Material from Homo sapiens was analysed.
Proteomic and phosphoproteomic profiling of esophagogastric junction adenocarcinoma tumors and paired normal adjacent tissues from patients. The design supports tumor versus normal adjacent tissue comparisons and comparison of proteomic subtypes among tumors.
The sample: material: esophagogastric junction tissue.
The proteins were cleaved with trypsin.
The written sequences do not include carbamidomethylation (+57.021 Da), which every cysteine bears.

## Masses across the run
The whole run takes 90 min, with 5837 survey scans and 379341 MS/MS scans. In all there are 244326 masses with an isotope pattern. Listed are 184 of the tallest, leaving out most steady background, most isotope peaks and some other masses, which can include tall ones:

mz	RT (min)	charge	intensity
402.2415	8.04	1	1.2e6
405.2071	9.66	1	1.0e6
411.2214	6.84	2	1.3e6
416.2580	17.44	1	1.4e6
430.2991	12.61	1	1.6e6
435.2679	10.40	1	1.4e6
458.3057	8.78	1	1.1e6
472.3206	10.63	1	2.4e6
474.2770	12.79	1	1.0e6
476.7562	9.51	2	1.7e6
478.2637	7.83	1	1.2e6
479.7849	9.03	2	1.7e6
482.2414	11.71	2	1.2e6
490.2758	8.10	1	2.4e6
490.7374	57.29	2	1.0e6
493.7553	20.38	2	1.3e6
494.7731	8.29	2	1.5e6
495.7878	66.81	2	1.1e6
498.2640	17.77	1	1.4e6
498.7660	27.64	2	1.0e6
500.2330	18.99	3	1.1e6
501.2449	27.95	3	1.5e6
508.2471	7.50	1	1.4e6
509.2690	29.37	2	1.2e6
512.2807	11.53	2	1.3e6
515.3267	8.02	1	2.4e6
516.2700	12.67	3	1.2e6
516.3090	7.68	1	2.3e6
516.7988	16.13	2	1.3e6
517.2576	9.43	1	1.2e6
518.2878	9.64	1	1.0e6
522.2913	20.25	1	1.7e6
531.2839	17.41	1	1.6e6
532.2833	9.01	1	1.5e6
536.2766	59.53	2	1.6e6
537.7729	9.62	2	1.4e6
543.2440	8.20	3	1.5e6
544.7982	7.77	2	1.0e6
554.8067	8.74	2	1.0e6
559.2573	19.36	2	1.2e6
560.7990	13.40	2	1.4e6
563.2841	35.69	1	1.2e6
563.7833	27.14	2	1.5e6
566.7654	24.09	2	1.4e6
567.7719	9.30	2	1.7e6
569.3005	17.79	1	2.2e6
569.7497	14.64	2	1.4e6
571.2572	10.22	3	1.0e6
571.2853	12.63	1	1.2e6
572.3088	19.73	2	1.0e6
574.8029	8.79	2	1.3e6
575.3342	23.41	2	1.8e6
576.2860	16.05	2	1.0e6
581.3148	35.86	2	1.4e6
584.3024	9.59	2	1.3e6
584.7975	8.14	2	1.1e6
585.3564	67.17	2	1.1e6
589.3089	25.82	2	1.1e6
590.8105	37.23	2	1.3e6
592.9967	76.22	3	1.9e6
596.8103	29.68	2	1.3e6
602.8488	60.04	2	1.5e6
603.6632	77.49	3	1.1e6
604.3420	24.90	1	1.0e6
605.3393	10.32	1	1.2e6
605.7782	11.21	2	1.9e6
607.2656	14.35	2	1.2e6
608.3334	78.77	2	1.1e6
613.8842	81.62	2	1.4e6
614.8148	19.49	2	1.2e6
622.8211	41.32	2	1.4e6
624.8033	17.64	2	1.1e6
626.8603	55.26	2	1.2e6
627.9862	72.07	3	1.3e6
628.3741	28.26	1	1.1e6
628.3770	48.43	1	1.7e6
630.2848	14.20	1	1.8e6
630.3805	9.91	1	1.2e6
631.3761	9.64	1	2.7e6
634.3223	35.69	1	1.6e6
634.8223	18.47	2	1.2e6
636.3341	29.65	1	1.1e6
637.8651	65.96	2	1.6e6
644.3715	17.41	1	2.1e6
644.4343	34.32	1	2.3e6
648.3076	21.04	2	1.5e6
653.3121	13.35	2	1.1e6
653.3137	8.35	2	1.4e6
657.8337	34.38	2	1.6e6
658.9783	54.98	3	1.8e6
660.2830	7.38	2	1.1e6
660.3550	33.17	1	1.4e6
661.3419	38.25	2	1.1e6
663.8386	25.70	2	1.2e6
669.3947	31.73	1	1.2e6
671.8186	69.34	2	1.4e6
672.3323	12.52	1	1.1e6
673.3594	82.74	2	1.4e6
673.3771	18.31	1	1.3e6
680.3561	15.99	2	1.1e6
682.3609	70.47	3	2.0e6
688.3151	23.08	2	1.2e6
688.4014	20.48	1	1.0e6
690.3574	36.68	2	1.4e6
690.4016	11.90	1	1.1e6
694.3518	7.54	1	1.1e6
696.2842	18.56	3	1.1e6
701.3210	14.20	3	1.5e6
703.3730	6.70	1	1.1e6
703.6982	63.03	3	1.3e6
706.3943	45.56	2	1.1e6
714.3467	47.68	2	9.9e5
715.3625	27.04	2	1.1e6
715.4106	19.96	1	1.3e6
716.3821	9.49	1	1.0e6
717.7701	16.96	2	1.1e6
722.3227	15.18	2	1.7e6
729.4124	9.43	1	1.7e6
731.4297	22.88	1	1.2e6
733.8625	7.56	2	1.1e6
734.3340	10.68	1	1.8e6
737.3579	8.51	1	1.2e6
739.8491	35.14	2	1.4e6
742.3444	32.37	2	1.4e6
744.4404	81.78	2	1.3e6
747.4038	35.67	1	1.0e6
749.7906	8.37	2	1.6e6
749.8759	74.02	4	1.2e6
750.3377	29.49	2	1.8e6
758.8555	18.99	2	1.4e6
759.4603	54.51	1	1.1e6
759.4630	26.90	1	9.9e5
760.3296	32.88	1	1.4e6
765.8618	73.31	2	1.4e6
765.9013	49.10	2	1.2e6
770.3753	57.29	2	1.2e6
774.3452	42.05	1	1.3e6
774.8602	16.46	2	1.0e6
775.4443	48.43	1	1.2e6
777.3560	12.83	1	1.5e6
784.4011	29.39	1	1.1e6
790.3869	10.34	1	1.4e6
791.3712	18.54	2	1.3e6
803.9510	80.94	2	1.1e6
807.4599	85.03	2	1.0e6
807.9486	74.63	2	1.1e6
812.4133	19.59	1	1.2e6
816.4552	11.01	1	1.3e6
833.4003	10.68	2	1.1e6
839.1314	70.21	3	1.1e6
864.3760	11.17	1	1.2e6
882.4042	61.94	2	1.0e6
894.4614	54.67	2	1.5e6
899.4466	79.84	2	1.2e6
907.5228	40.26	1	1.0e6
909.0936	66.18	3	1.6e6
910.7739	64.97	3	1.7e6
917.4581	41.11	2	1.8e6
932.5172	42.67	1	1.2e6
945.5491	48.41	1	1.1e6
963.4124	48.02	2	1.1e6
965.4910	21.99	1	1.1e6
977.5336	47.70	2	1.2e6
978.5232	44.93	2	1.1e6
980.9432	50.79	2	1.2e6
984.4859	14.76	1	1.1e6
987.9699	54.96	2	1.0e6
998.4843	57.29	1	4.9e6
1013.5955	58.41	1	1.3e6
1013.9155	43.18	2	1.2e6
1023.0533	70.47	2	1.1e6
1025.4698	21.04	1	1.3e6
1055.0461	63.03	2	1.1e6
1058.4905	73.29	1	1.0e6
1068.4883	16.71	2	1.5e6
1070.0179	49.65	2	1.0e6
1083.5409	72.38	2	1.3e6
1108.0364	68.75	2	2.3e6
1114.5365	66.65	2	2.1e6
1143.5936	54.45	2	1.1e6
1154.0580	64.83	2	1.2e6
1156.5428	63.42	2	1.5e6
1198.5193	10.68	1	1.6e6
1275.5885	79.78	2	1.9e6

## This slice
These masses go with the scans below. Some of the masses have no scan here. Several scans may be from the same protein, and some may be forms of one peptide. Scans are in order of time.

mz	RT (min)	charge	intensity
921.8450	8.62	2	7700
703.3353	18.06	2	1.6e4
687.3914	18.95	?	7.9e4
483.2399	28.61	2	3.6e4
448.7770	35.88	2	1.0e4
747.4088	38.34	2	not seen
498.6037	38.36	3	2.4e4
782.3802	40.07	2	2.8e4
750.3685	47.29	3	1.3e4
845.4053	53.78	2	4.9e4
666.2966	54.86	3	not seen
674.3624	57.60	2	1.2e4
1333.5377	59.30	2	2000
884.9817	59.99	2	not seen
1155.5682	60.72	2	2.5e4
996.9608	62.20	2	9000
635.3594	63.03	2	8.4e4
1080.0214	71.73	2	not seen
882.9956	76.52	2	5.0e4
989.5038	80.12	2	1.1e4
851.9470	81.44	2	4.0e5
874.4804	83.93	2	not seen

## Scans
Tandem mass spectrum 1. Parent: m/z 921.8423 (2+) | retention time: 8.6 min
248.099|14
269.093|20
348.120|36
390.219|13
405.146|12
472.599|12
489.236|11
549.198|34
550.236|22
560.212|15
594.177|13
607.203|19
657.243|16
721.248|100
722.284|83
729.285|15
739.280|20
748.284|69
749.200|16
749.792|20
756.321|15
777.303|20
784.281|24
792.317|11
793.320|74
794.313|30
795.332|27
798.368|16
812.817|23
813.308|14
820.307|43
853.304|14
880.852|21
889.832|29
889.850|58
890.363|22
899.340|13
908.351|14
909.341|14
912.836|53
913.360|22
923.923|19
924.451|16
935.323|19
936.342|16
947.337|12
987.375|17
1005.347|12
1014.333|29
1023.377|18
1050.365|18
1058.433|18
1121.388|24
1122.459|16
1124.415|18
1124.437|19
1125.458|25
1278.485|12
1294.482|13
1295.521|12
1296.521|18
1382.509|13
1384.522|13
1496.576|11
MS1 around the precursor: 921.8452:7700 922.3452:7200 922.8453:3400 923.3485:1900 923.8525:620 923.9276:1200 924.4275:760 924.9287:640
Suggested sequence: M[Oxidation]AEGGSGDVDDAGDCSGAR
Probability: 0.99
Alternatives: nothing close
Interpreted peaks:
b3: 348.120
b4: 405.146
b6: 549.198
y5: 550.236
b8-CH4SO: 657.243
b8: 721.248
y7: 722.284
y16-H2O++: 739.280
y16++: 748.284
a9: 792.317
y8: 793.320
y17++: 812.817
b9: 820.307
y9: 908.351
p-H2O++: 912.836
b10: 935.323
y10-H2O: 1005.347
y10: 1023.377
b11: 1050.365
b12: 1121.388
y11: 1122.459
y13: 1294.482

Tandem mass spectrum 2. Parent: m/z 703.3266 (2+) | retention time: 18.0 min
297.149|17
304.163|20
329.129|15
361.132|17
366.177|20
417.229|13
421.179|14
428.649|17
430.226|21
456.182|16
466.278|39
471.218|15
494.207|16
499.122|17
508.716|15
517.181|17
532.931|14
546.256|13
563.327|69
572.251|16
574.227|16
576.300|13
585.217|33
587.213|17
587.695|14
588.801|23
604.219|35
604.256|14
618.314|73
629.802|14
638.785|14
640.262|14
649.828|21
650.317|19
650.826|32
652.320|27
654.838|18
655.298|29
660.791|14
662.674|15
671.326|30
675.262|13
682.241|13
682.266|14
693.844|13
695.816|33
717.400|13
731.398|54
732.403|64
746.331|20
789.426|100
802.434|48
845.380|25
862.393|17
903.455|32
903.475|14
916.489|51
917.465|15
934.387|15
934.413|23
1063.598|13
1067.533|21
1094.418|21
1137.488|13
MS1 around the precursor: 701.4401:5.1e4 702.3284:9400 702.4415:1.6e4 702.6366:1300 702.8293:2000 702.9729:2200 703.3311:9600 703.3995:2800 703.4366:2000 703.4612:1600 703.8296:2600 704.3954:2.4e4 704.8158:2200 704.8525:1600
Suggested sequence: SADSENALSVQER
Probability: 0.99
Alternatives: nothing close
Interpreted peaks:
y2: 304.163
b4: 361.132
b6: 604.219
y5: 618.314
b7: 675.262
y6: 731.398
y7: 802.434
y8: 916.489

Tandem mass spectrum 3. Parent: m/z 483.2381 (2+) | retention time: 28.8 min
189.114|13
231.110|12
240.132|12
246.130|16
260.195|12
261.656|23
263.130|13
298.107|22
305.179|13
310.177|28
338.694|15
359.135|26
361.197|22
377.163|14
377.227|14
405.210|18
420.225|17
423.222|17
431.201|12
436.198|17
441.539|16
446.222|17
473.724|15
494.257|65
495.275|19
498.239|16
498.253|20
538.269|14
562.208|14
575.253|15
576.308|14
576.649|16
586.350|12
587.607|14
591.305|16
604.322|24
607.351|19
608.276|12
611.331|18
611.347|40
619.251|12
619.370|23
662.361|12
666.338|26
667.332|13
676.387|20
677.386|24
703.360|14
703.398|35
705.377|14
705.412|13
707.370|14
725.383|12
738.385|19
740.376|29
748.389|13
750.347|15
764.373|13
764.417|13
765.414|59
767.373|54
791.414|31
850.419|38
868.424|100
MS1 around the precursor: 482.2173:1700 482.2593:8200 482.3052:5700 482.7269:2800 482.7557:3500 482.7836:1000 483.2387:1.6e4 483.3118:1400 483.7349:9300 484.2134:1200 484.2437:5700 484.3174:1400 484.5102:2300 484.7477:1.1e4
Suggested sequence: PTCLAEFK
Probability: 0.99
Alternatives: nothing close
Interpreted peaks:
b3: 359.135
y3-H2O: 405.210
y3: 423.222
y4: 494.257
y5: 607.351
y6-NH3: 750.347
y6: 767.373
y7-H2O: 850.419
y7: 868.424

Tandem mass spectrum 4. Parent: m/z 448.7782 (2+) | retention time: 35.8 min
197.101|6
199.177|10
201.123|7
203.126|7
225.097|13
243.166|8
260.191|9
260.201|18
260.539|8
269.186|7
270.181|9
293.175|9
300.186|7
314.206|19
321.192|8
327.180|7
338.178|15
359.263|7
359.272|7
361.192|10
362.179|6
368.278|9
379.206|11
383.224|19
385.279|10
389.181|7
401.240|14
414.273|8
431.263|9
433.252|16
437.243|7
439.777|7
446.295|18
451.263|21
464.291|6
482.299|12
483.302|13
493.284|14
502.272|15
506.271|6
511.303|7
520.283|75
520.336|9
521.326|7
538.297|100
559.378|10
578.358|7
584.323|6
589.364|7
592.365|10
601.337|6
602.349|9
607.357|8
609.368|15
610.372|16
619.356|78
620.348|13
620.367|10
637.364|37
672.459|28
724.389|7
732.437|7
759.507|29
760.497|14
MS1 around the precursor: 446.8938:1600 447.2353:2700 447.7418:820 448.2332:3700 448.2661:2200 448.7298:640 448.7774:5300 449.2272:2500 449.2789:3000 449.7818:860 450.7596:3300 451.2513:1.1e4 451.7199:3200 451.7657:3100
Suggested sequence: HSILSVLK
Probability: 0.99
Alternatives: nothing close
Interpreted peaks:
a2: 197.101
internal SI: 201.123
b2: 225.097
y2-NH3: 243.166
y2: 260.191
internal SIL: 314.206
b3: 338.178
y3: 359.263
internal SILS: 401.240
b4-H2O: 433.252
p-H2O++: 439.777
y4: 446.295
b4: 451.263
b5-H2O: 520.283
b5: 538.297
y5: 559.378
a6: 609.368
b6-H2O: 619.356
b6: 637.364
y6: 672.459
b7-H2O: 732.437

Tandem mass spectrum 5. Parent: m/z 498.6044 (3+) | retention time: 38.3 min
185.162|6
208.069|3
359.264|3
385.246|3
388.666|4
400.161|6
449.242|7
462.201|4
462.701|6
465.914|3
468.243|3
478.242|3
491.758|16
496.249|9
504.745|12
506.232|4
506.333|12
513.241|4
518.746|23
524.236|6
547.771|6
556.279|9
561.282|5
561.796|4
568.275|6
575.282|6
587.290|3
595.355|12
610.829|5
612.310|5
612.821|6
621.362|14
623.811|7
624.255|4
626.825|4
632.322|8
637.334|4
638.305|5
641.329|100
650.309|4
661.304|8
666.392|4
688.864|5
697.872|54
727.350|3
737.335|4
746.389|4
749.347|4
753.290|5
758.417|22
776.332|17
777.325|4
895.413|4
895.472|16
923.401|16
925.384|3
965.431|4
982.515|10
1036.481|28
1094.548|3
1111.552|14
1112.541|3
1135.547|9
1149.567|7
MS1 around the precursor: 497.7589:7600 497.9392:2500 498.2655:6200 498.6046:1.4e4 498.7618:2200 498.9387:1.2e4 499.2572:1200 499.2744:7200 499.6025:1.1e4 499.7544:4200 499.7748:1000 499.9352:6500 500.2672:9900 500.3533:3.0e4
Suggested sequence: VLGIESHHDFLVK
Probability: 0.99
Alternatives: nothing close
Interpreted peaks:
a2: 185.162
y3: 359.264
internal HDF: 400.161
y8++: 491.758
y4: 506.333
internal HDFL: 513.241
y9-NH3++: 547.771
y9++: 556.279
b10++: 568.275
y10++: 612.821
y5: 621.362
y11-H2O++: 632.322
y11++: 641.329
y12-H2O++: 688.864
y12++: 697.872
y6: 758.417
y7: 895.472
y8: 982.515
y9: 1111.552
b10: 1135.547

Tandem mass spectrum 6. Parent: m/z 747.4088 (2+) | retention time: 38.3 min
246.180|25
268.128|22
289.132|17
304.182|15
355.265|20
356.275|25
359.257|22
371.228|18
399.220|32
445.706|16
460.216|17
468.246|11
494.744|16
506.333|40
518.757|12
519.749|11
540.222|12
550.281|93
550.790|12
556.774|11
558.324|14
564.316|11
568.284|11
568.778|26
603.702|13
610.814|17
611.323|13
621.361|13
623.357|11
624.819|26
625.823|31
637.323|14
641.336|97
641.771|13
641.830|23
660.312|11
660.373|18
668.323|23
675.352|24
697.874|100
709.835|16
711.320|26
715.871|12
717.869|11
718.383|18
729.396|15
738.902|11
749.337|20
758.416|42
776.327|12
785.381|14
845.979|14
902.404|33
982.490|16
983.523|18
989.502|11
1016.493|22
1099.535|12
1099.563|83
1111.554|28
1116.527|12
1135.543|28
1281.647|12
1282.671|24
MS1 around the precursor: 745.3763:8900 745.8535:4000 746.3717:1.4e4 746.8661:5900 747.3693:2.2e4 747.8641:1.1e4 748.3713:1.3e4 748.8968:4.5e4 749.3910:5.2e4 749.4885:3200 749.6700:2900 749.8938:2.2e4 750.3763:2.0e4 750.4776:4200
The same neutral mass as scan 5, in a different charge state and at about the same time. The peaks in common include that scan's b10, b10++, y4, y5, y6, y9, y11++ and y12++.
Suggested sequence: VLGIESHHDFLVK
Probability: 0.99
Alternatives: nothing close
Interpreted peaks:
y2: 246.180
b9++: 494.744
y4: 506.333
b10++: 568.284
y5: 621.361
b11++: 624.819
y11++: 641.336
y12++: 697.874
b7-H2O: 718.383
p-NH3++: 738.902
y6: 758.416
y9: 1111.554
b10: 1135.543
y11: 1281.647

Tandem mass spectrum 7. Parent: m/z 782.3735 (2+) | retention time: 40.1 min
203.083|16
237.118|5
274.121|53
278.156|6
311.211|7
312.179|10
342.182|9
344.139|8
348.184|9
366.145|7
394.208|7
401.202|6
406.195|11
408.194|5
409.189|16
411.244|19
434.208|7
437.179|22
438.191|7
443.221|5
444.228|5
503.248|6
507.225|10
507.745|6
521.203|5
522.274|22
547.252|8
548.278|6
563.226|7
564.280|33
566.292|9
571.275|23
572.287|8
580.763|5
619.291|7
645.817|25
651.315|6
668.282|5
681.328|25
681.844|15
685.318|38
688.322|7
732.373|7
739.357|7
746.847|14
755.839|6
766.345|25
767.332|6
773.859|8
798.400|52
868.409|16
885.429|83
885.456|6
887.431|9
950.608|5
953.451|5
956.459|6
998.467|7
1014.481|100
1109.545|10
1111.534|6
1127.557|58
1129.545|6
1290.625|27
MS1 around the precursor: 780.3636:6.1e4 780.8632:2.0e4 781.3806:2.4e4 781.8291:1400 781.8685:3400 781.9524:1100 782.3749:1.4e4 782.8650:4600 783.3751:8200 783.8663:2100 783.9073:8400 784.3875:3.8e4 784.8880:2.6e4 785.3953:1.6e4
Suggested sequence: AMAYLESINCVHR
Probability: 0.99
Alternatives: nothing close
Interpreted peaks:
b2: 203.083
b3: 274.121
y2: 312.179
internal MAY: 366.145
internal YLE: 406.195
a4: 409.189
y3: 411.244
y7-H2O++: 434.208
b4: 437.179
y7++: 443.221
y8++: 507.745
y9++: 564.280
y4: 571.275
y10++: 645.817
y5-NH3: 668.282
y11++: 681.328
y5: 685.318
y12++: 746.847
b7: 766.345
p-NH3++: 773.859
y6: 798.400
y7-NH3: 868.409
y7: 885.429
y8: 1014.481
y9-H2O: 1109.545
y9: 1127.557
y10: 1290.625

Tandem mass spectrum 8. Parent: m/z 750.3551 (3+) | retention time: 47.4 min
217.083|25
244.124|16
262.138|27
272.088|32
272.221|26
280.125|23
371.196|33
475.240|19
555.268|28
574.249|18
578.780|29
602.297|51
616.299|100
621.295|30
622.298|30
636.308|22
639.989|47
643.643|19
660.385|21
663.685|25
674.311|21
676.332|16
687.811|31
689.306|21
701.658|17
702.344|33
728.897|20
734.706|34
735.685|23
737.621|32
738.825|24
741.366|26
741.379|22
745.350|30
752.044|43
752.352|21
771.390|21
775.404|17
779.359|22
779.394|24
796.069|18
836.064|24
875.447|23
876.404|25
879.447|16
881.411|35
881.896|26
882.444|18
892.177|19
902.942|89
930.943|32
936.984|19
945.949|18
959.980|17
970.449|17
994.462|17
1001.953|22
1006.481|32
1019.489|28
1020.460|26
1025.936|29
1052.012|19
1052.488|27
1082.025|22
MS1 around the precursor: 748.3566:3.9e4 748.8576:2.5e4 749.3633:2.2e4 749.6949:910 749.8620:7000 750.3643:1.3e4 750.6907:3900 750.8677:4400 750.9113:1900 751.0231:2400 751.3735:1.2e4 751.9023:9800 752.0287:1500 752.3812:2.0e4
Suggested sequence: SDEIHWLHPQMTVGEVQDK
Probability: 0.90
Alternatives: nothing close
Interpreted peaks:
y2-H2O: 244.124
y2: 262.138
y11++: 616.299
b10++: 622.298
y16+++: 639.989
b11++: 687.811
y13++: 741.379
b13-NH3++: 779.359
y8: 875.447
b7: 881.411
y15++: 902.942
b17++: 994.462
y9: 1006.481

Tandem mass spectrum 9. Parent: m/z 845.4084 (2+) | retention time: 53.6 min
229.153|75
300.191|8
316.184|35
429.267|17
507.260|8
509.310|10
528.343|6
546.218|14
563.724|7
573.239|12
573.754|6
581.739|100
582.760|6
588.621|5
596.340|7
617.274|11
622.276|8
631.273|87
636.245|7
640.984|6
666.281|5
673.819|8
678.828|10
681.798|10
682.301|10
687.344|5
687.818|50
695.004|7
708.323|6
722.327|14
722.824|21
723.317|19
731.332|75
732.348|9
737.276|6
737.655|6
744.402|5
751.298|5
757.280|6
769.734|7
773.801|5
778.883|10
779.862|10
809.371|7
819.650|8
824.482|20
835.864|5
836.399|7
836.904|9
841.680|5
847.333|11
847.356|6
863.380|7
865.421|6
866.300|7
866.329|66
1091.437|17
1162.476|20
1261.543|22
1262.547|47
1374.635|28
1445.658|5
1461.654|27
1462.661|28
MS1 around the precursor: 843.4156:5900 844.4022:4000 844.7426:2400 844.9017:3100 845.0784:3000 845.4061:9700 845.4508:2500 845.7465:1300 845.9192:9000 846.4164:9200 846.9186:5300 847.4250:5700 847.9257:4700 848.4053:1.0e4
Suggested sequence: TLTIFM[Oxidation]EYMPGGSVK
Probability: 0.50
Alternatives: TLTIFMEYM[Oxidation]PGGSVK 0.10
The fragments leave the site open.
Interpreted peaks (best match):
y2-NH3: 229.153
b3: 316.184
b4: 429.267
y11-H2O++: 622.276
y11++: 631.273
y12++: 687.818
p-H2O++: 836.399
p-NH3++: 836.904
y11: 1261.543
y12: 1374.635

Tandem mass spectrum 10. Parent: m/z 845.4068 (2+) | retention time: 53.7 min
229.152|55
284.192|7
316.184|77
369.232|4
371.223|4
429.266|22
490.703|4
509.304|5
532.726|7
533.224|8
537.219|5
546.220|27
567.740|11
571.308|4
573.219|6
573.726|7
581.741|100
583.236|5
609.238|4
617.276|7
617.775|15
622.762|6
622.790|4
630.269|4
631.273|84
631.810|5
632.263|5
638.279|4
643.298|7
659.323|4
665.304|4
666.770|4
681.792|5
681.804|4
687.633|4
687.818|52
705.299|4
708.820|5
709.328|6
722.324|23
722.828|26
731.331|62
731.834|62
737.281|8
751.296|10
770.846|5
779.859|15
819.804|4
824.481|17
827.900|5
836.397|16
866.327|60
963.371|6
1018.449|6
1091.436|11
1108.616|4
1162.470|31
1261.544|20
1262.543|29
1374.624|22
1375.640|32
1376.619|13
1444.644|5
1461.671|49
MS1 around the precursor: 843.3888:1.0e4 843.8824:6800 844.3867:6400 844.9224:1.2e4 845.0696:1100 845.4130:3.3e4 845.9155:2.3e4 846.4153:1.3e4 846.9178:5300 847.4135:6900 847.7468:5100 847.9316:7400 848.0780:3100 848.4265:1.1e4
Suggested sequence: TLTIFM[Oxidation]EYMPGGSVK
Probability: 0.55
Alternatives: nothing close
Interpreted peaks:
y2-NH3: 229.152
b3: 316.184
b4: 429.266
y11-NH3++: 622.762
y11++: 631.273
y12++: 687.818
p-H2O++: 836.397
y11: 1261.544
y11 M+1: 1262.543
y12: 1374.624
b13: 1444.644

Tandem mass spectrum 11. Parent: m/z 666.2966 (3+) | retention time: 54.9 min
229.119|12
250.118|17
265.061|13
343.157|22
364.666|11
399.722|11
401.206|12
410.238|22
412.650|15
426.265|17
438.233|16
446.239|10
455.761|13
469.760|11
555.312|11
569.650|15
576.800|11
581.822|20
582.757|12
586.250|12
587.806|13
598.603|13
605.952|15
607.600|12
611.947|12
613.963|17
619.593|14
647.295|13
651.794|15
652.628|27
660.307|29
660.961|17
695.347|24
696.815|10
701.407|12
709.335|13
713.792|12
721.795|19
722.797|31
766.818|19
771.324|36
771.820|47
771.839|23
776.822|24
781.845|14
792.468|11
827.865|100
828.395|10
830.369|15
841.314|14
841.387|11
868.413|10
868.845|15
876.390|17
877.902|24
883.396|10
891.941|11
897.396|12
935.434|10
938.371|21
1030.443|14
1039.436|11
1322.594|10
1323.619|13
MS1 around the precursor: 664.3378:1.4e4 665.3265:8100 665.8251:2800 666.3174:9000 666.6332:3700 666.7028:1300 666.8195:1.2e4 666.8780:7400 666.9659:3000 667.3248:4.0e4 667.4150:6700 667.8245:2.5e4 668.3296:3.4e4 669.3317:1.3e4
Suggested sequence: EGGVIVDYHGCDFFPER
Probability: 0.90
Alternatives: nothing close
Interpreted peaks:
b4: 343.157
b5-H2O: 438.233
b6: 555.312
y5: 695.347
y11++: 721.795
y12++: 771.324
y12++ M+1: 771.820
y13++: 827.865
y15-NH3++: 897.396

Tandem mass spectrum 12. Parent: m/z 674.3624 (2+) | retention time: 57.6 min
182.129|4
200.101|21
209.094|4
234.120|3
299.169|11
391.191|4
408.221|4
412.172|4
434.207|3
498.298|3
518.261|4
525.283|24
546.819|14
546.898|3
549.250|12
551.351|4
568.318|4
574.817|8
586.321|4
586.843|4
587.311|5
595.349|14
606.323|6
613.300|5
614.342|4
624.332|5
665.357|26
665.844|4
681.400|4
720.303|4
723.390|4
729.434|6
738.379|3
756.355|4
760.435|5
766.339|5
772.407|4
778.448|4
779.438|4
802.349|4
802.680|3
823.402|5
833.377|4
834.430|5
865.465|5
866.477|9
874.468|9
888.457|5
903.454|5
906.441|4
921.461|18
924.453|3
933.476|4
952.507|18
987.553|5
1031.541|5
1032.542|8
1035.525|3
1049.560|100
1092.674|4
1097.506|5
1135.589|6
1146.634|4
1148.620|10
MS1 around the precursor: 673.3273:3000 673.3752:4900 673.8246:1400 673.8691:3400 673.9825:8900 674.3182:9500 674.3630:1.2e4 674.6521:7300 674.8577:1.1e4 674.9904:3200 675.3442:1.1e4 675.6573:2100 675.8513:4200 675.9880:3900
Suggested sequence: AQVPSSLGSLFNK
Probability: 0.99
Alternatives: nothing close
Interpreted peaks:
b2: 200.101
b3: 299.169
y3-NH3: 391.191
y3: 408.221
y10++: 525.283
y11++: 574.817
y6: 665.357
p-NH3++: 665.844
y7-H2O: 760.435
y7: 778.448
y8: 865.465
y9: 952.507
y10-H2O: 1031.541
y10-NH3: 1032.542
y10: 1049.560
y11: 1148.620

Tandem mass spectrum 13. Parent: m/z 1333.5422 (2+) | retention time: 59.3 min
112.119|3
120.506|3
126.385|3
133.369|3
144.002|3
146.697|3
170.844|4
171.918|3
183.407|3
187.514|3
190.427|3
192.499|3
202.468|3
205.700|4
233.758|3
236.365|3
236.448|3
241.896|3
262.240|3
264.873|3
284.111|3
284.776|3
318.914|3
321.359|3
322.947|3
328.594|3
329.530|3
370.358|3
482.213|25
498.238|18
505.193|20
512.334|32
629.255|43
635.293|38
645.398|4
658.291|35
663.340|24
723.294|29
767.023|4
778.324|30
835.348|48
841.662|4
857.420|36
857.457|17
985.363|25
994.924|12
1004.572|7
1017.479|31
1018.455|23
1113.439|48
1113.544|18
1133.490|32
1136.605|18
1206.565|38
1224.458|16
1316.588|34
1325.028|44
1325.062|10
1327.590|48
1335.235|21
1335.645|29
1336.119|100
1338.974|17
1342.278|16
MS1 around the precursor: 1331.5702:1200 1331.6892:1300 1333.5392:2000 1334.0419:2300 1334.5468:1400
Suggested sequence: EEQLYDGYDEEYDCPILDEDR
Probability: 0.90
Alternatives: nothing close
Interpreted peaks:
b6: 778.324
b7: 835.348
y8: 1017.479
b9: 1113.439
b10-H2O: 1224.458
p-NH3++: 1325.028

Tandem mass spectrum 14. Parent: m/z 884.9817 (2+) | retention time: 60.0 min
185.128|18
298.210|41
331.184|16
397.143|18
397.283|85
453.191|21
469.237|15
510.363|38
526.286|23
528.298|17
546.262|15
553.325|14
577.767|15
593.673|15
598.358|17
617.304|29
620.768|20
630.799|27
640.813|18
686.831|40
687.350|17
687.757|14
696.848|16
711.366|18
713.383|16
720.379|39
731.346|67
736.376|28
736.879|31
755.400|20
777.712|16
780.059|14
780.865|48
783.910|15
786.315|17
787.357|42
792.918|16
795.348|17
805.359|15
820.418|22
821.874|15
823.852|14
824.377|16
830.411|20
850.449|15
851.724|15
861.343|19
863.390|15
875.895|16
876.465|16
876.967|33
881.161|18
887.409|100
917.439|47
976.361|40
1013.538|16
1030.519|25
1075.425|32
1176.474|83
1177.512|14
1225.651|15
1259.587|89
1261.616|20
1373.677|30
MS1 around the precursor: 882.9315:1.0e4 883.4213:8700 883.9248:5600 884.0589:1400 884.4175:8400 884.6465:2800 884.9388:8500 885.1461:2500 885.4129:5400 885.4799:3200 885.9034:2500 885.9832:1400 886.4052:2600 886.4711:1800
Suggested sequence: ALIVLNN[Deamidated]LSVNAENQR
Probability: 0.60
Alternatives: ALIVLN[Deamidated]NLSVNAENQR 0.35
The fragments leave the site open.
Interpreted peaks (best match):
b2: 185.128
b3: 298.210
b4: 397.283
b5: 510.363
y4: 546.262
y5: 617.304
y12++: 686.831
y6: 731.346
y13++: 736.376
y13++ M+1: 736.879
y14-H2O++: 783.910
y14++: 792.918
y7: 830.411
p-NH3++: 876.465
p-NH3++ M+1: 876.967
y8: 917.439
y9: 1030.519
y11: 1259.587

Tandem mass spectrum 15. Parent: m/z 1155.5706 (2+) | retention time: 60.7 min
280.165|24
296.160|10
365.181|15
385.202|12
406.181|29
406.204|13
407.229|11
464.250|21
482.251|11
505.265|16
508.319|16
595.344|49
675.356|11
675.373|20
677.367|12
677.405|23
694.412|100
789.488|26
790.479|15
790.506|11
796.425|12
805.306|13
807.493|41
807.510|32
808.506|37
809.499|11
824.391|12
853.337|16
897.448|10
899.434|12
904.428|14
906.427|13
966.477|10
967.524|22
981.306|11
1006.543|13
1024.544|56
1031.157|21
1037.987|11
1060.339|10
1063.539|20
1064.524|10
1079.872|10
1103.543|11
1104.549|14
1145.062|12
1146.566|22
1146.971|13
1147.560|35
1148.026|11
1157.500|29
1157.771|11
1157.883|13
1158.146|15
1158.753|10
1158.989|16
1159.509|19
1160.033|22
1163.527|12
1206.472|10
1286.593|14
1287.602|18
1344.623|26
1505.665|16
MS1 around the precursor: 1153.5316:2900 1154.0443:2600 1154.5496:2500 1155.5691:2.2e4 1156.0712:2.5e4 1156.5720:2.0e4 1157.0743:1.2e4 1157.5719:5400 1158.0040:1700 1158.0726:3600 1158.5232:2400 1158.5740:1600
Suggested sequence: SPPTVLVICGPGNNGGDGLVCAR
Probability: 0.75
Alternatives: PSPTVLVICGPGNNGGDGLVCAR 0.15
Two adjacent residues could be the other way round.
Interpreted peaks (best match):
internal PPT: 296.160
b4-H2O: 365.181
y3: 406.181
b5-H2O: 464.250
b6: 595.344
y6: 675.356
b7: 694.412
b8-H2O: 789.488
b8: 807.493
y9: 904.428
y18-NH3++: 906.427
b9: 967.524
b10-H2O: 1006.543
b10: 1024.544
y21++: 1063.539
y22-NH3++: 1103.543
p-H2O++: 1146.566
y13: 1286.593
y13 M+1: 1287.602

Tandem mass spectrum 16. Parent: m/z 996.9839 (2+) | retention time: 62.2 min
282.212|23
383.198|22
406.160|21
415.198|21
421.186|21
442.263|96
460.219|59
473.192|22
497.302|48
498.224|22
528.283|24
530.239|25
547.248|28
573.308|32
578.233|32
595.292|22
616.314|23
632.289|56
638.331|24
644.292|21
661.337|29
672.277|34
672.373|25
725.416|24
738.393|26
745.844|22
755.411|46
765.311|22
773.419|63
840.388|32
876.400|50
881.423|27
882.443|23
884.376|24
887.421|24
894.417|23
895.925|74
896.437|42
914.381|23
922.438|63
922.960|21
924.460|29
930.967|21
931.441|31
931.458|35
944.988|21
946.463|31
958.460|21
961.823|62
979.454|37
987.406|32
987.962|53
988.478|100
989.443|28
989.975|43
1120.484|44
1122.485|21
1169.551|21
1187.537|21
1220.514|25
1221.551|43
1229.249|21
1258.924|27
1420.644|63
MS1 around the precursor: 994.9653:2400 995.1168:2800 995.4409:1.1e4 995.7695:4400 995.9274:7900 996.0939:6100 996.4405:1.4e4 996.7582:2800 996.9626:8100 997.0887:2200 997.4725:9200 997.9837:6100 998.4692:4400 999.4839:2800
Suggested sequence: LLTNMTVTNEYQHMLAN
Probability: 0.55
Alternatives: nothing close
Interpreted peaks:
b4: 442.263
internal LTNM: 460.219
b5: 573.308
b7-H2O: 755.411
b7: 773.419
y7: 876.400
b16-NH3++: 922.438
b16++: 930.967
y16-H2O++: 931.441
p-H2O++: 987.962
p-NH3++: 988.478
y10: 1220.514
y12: 1420.644

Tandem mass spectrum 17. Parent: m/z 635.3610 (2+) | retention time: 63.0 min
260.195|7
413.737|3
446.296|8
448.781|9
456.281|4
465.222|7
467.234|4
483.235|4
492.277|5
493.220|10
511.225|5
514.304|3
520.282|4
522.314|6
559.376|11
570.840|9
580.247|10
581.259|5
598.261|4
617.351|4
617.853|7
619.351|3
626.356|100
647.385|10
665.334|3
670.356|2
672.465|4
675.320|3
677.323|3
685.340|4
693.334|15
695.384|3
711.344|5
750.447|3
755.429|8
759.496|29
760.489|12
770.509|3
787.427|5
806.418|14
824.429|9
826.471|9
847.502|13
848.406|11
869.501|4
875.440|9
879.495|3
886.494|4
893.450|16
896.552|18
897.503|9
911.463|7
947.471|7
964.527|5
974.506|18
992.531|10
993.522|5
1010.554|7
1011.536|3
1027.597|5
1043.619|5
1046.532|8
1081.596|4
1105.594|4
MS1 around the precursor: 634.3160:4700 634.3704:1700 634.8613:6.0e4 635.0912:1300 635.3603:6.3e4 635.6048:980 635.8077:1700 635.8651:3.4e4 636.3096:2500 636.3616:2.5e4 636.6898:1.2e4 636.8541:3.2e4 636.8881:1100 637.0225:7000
Relative to scan 4, this peptide measures about 373.17 Da heavier. Shared peaks include scan 4's y2, y4, y5 and y6. Shifted by that mass: that scan's b2 to 598.261 (b5 here), b3 to 711.344 (b6 here), b4 to 824.429 (b7 here), b5 to 911.463 (b8 here).
Suggested sequence: EPFHSILSVLK
Probability: 0.99
Alternatives: nothing close
Interpreted peaks:
y2: 260.195
y4: 446.296
y8++: 448.781
a4: 483.235
b4-H2O: 493.220
b4: 511.225
y9++: 522.314
y5: 559.376
y10++: 570.840
b5-H2O: 580.247
b5: 598.261
p-H2O++: 626.356
y6: 672.465
b6-H2O: 693.334
internal PFHSIL: 695.384
b6: 711.344
y7: 759.496
b7-H2O: 806.418
b7: 824.429
b8-H2O: 893.450
y8: 896.552
b8: 911.463
y9: 1043.619
b10-H2O: 1105.594
Likely co-fragmented peptide: KVDIIADAAYSIFQKPK (3+, m/z 636.36): b4 456.281, y5 647.385, b7 755.429, y7 847.502, b9 897.503, y9 1081.596

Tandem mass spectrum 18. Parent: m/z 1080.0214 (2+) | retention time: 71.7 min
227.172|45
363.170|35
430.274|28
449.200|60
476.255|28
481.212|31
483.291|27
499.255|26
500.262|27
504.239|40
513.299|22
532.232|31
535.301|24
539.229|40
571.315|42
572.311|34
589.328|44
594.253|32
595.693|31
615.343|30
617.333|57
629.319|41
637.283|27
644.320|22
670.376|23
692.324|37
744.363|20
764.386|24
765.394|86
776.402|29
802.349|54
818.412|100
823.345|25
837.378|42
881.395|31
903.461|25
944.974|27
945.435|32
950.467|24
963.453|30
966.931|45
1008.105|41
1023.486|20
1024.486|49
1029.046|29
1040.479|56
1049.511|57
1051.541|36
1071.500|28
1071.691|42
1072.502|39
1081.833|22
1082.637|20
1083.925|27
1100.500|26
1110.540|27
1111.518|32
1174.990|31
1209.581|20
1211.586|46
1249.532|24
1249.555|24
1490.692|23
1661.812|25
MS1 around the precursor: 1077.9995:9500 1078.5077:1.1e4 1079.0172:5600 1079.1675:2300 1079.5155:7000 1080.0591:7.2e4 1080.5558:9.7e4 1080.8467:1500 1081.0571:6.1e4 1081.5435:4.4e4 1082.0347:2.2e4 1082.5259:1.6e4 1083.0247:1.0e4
Suggested sequence: ILGEGFFGEVYEGVYTNHK
Probability: 0.90
Alternatives: nothing close
Interpreted peaks:
b2: 227.172
internal GEVY: 449.200
y4: 499.255
a6: 589.328
b6: 617.333
y5-H2O: 644.320
y6-NH3: 744.363
b7: 764.386
y7: 818.412
b9: 950.467
y17++: 966.931
y18++: 1023.486
b10: 1049.511
p-NH3++: 1071.500
y9: 1110.540
y10: 1209.581

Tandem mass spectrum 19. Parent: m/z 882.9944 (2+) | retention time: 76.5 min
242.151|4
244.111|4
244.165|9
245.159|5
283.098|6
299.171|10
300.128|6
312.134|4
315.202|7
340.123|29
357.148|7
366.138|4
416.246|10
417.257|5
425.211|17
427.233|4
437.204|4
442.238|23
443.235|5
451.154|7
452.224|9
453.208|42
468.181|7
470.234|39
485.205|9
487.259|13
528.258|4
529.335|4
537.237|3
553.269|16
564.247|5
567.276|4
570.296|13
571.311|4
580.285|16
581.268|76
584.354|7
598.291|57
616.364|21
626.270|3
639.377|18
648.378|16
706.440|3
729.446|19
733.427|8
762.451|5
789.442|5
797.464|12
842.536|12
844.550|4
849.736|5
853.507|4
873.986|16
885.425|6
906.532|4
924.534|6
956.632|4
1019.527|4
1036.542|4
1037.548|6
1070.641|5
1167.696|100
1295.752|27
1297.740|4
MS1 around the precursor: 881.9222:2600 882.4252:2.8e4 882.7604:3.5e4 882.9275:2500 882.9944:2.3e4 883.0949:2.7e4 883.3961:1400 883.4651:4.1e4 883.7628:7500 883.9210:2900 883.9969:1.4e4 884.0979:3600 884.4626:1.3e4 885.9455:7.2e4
Suggested sequence: GNAGGIQPDLLISLTAPK
Probability: 0.98
Alternatives: nothing close
Interpreted peaks:
y2: 244.165
b4-NH3: 283.098
internal GIQ: 299.171
b4: 300.128
y3: 315.202
b5-NH3: 340.123
b5: 357.148
y4: 416.246
a6: 442.238
b6-H2O: 452.224
b6-NH3: 453.208
b6: 470.234
y5: 529.335
a7: 570.296
b7-H2O: 580.285
b7-NH3: 581.268
y11++: 584.354
b7: 598.291
y6: 616.364
y12-H2O++: 639.377
y12++: 648.378
y7: 729.446
y14++: 733.427
y16++: 797.464
y8: 842.536
p-H2O++: 873.986
b11-NH3: 1019.527
b11: 1036.542
y10: 1070.641
y11: 1167.696
y12: 1295.752

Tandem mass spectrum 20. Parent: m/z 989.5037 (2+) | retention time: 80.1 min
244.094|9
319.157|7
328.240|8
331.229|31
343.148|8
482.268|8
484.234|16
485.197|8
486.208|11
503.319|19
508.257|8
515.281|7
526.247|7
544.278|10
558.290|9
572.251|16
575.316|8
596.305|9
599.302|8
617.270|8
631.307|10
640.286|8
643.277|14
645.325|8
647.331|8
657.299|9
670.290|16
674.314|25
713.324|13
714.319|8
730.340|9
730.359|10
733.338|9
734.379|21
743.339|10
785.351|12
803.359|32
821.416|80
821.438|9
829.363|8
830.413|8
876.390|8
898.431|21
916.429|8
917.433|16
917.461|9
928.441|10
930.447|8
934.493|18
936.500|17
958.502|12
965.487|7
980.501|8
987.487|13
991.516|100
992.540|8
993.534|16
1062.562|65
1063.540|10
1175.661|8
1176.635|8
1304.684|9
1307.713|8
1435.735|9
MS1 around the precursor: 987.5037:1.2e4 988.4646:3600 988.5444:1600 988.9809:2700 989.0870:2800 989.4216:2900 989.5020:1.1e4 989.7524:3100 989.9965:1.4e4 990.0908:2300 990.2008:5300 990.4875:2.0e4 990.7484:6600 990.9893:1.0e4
Suggested sequence: SVDQLMELAGLSCATAIAK
Probability: 0.99
Alternatives: nothing close
Interpreted peaks:
internal DQ: 244.094
y3: 331.229
y5: 503.319
b5-NH3: 526.247
b6-NH3: 657.299
b6: 674.314
y7: 734.379
b7-H2O: 785.351
b7: 803.359
y8: 821.416
y16-NH3++: 830.413
b8-H2O: 898.431
b8: 916.429
y9-NH3: 917.461
y9: 934.493
p-H2O++: 980.501
b9: 987.487
y10: 991.516
y11: 1062.562
y12: 1175.661
y13: 1304.684
y14: 1435.735

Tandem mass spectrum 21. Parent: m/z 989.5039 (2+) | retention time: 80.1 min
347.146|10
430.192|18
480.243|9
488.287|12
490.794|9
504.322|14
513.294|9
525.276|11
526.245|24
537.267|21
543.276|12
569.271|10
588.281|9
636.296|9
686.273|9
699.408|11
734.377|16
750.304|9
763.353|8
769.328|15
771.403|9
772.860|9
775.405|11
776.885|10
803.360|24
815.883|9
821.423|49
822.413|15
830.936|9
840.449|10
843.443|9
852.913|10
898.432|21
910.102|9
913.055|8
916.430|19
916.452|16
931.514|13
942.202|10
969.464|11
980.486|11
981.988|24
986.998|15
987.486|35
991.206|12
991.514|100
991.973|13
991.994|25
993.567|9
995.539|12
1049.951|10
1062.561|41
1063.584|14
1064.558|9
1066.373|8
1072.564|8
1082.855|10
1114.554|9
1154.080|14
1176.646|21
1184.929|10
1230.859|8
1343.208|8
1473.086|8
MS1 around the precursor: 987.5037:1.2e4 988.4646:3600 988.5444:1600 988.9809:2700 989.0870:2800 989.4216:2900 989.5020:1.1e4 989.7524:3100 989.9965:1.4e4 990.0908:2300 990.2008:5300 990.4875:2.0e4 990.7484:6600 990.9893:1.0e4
Same precursor as scan 20 and at about the same time. The peaks in common include that scan's b7, b9, y7, y8, y10 and y11.
Suggested sequence: SVDQLMELAGLSCATAIAK
Probability: 0.90
Alternatives: nothing close
Interpreted peaks:
b4: 430.192
b5-H2O: 525.276
b5-NH3: 526.245
b5: 543.276
y7: 734.377
b7: 803.360
y8: 821.423
b8-H2O: 898.432
b8: 916.452
b9-H2O: 969.464
p-H2O++: 980.486
b9: 987.486
y10: 991.514
y11: 1062.561

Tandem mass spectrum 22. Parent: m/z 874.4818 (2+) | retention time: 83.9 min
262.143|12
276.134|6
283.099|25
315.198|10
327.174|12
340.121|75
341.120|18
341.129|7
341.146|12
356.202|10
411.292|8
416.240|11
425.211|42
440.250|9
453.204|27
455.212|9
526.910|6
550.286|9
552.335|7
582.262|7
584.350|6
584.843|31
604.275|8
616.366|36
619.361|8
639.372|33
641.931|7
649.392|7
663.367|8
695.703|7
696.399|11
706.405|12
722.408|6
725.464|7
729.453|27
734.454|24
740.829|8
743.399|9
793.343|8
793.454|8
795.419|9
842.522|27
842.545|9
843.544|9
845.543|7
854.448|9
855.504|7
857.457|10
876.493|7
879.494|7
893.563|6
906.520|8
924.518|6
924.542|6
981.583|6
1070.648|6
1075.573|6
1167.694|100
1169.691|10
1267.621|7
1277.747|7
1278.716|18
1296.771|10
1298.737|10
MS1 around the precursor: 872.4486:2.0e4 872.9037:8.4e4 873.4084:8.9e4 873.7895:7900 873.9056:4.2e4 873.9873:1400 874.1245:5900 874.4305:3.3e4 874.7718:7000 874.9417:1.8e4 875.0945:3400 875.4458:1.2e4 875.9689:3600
Compared with scan 19, this peptide measures about 17.03 Da lighter. Shared peaks include that scan's y3, y4, y6, y7, y8, y10, y11 and y11++. Shifted by that mass: that scan's b4 to 283.099, b5 to 340.121, b6 to 453.204.
Suggested sequence: GN[Ammonia-loss]AGGIQPDLLISLTAPK
Probability: 0.70
Alternatives: nothing close
Interpreted peaks:
b4: 283.099
y3: 315.198
b5: 340.121
internal QPD: 341.146
y4: 416.240
a6: 425.211
b6: 453.204
internal PDLLI: 552.335
y11++: 584.350
y6: 616.366
y12-H2O++: 639.372
y13-NH3++: 696.399
y7: 729.453
b9: 793.343
y8: 842.545
y8 M+1: 843.544
y10: 1070.648
y11: 1167.694
y12-H2O: 1277.747
y12-NH3: 1278.716

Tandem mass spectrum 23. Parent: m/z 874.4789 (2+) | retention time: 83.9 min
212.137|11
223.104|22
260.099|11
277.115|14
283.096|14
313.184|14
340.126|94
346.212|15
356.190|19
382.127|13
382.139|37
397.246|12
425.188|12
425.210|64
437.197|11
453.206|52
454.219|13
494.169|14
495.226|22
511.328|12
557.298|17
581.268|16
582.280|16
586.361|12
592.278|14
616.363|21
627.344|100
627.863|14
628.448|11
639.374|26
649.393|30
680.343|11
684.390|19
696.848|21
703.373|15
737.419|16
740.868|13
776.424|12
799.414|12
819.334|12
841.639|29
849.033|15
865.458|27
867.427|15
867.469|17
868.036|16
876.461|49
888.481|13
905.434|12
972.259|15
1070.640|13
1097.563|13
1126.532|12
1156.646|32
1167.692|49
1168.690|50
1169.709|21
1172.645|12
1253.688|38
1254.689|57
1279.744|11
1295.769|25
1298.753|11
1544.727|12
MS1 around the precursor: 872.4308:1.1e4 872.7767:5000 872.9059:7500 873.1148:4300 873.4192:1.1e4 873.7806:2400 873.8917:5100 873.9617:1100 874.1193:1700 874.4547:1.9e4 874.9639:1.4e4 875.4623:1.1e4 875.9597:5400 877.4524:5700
Suggested sequence: GN[Ammonia-loss]AGGIQPDLLISLTAPK
Probability: 0.35
Alternatives: nothing close
Interpreted peaks:
b5: 340.126
internal GGIQ: 356.190
a6: 425.210
b6: 453.206
y5-H2O: 511.328
b7: 581.268
y6: 616.363
y12-H2O++: 639.374
p-H2O++: 865.458
y10: 1070.640
y11: 1167.692
y11 M+1: 1168.690
y12: 1295.769

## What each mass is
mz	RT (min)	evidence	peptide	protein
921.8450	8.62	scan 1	M[Oxidation]AEGGSGDVDDAGDCSGAR	ARMCX3
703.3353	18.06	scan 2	SADSENALSVQER	MAP3K3
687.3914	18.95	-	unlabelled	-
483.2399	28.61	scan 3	PTCLAEFK	PTK2B
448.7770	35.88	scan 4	HSILSVLK	NAXE
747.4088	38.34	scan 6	VLGIESHHDFLVK	ARMCX3
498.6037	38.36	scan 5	VLGIESHHDFLVK	ARMCX3
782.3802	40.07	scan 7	AMAYLESINCVHR	PTK2B
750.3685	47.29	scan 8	SDEIHWLHPQMTVGEVQDK	PTK2B
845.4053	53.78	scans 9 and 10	TLTIFM[Oxidation]EYMPGGSVK (uncertain)	MAP3K3, if the peptide is right
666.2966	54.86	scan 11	EGGVIVDYHGCDFFPER	AK6
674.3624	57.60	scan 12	AQVPSSLGSLFNK	ARMCX3
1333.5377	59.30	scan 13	EEQLYDGYDEEYDCPILDEDR	AK6
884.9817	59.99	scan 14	ALIVLNN[Deamidated]LSVNAENQR (site uncertain)	ARMCX3
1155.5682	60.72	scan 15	SPPTVLVICGPGNNGGDGLVCAR (uncertain)	NAXE, if the peptide is right
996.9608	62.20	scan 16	LLTNMTVTNEYQHMLAN (uncertain)	ARMCX3, if the peptide is right
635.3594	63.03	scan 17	EPFHSILSVLK	NAXE
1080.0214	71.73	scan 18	ILGEGFFGEVYEGVYTNHK	PTK2B
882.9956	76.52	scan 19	GNAGGIQPDLLISLTAPK	NAXE
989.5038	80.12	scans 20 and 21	SVDQLMELAGLSCATAIAK	NAXE
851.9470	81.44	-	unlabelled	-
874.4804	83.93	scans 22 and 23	GN[Ammonia-loss]AGGIQPDLLISLTAPK (uncertain)	NAXE, if the peptide is right

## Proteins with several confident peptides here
- Scans 1, 5, 6, 12 and 14: 4 peptides of Armadillo repeat-containing X-linked protein 3 (ARMCX3, Q9UH62). These scans cover residues 38-56, 183-198, 283-295 and 347-359 of its 379 residues. Scan 16 may belong here too.
- Scans 3, 7, 8 and 18: 4 peptides of Protein-tyrosine kinase 2-beta (PTK2B, Q14289). These scans cover residues 99-117, 296-303, 430-448 and 536-548 of its 1009 residues.
- Scans 4, 17, 19, 20 and 21: 4 peptides of NAD(P)H-hydrate epimerase (NAXE, Q8NCW5). These scans cover residues 79-97, 198-208 and 228-245 of its 288 residues. Scans 15, 22 and 23 may belong here too.
- Scans 11 and 13: 2 peptides of Adenylate kinase isoenzyme 6 (AK6, Q9Y3D8). These scans cover residues 40-60 and 71-87 of its 172 residues.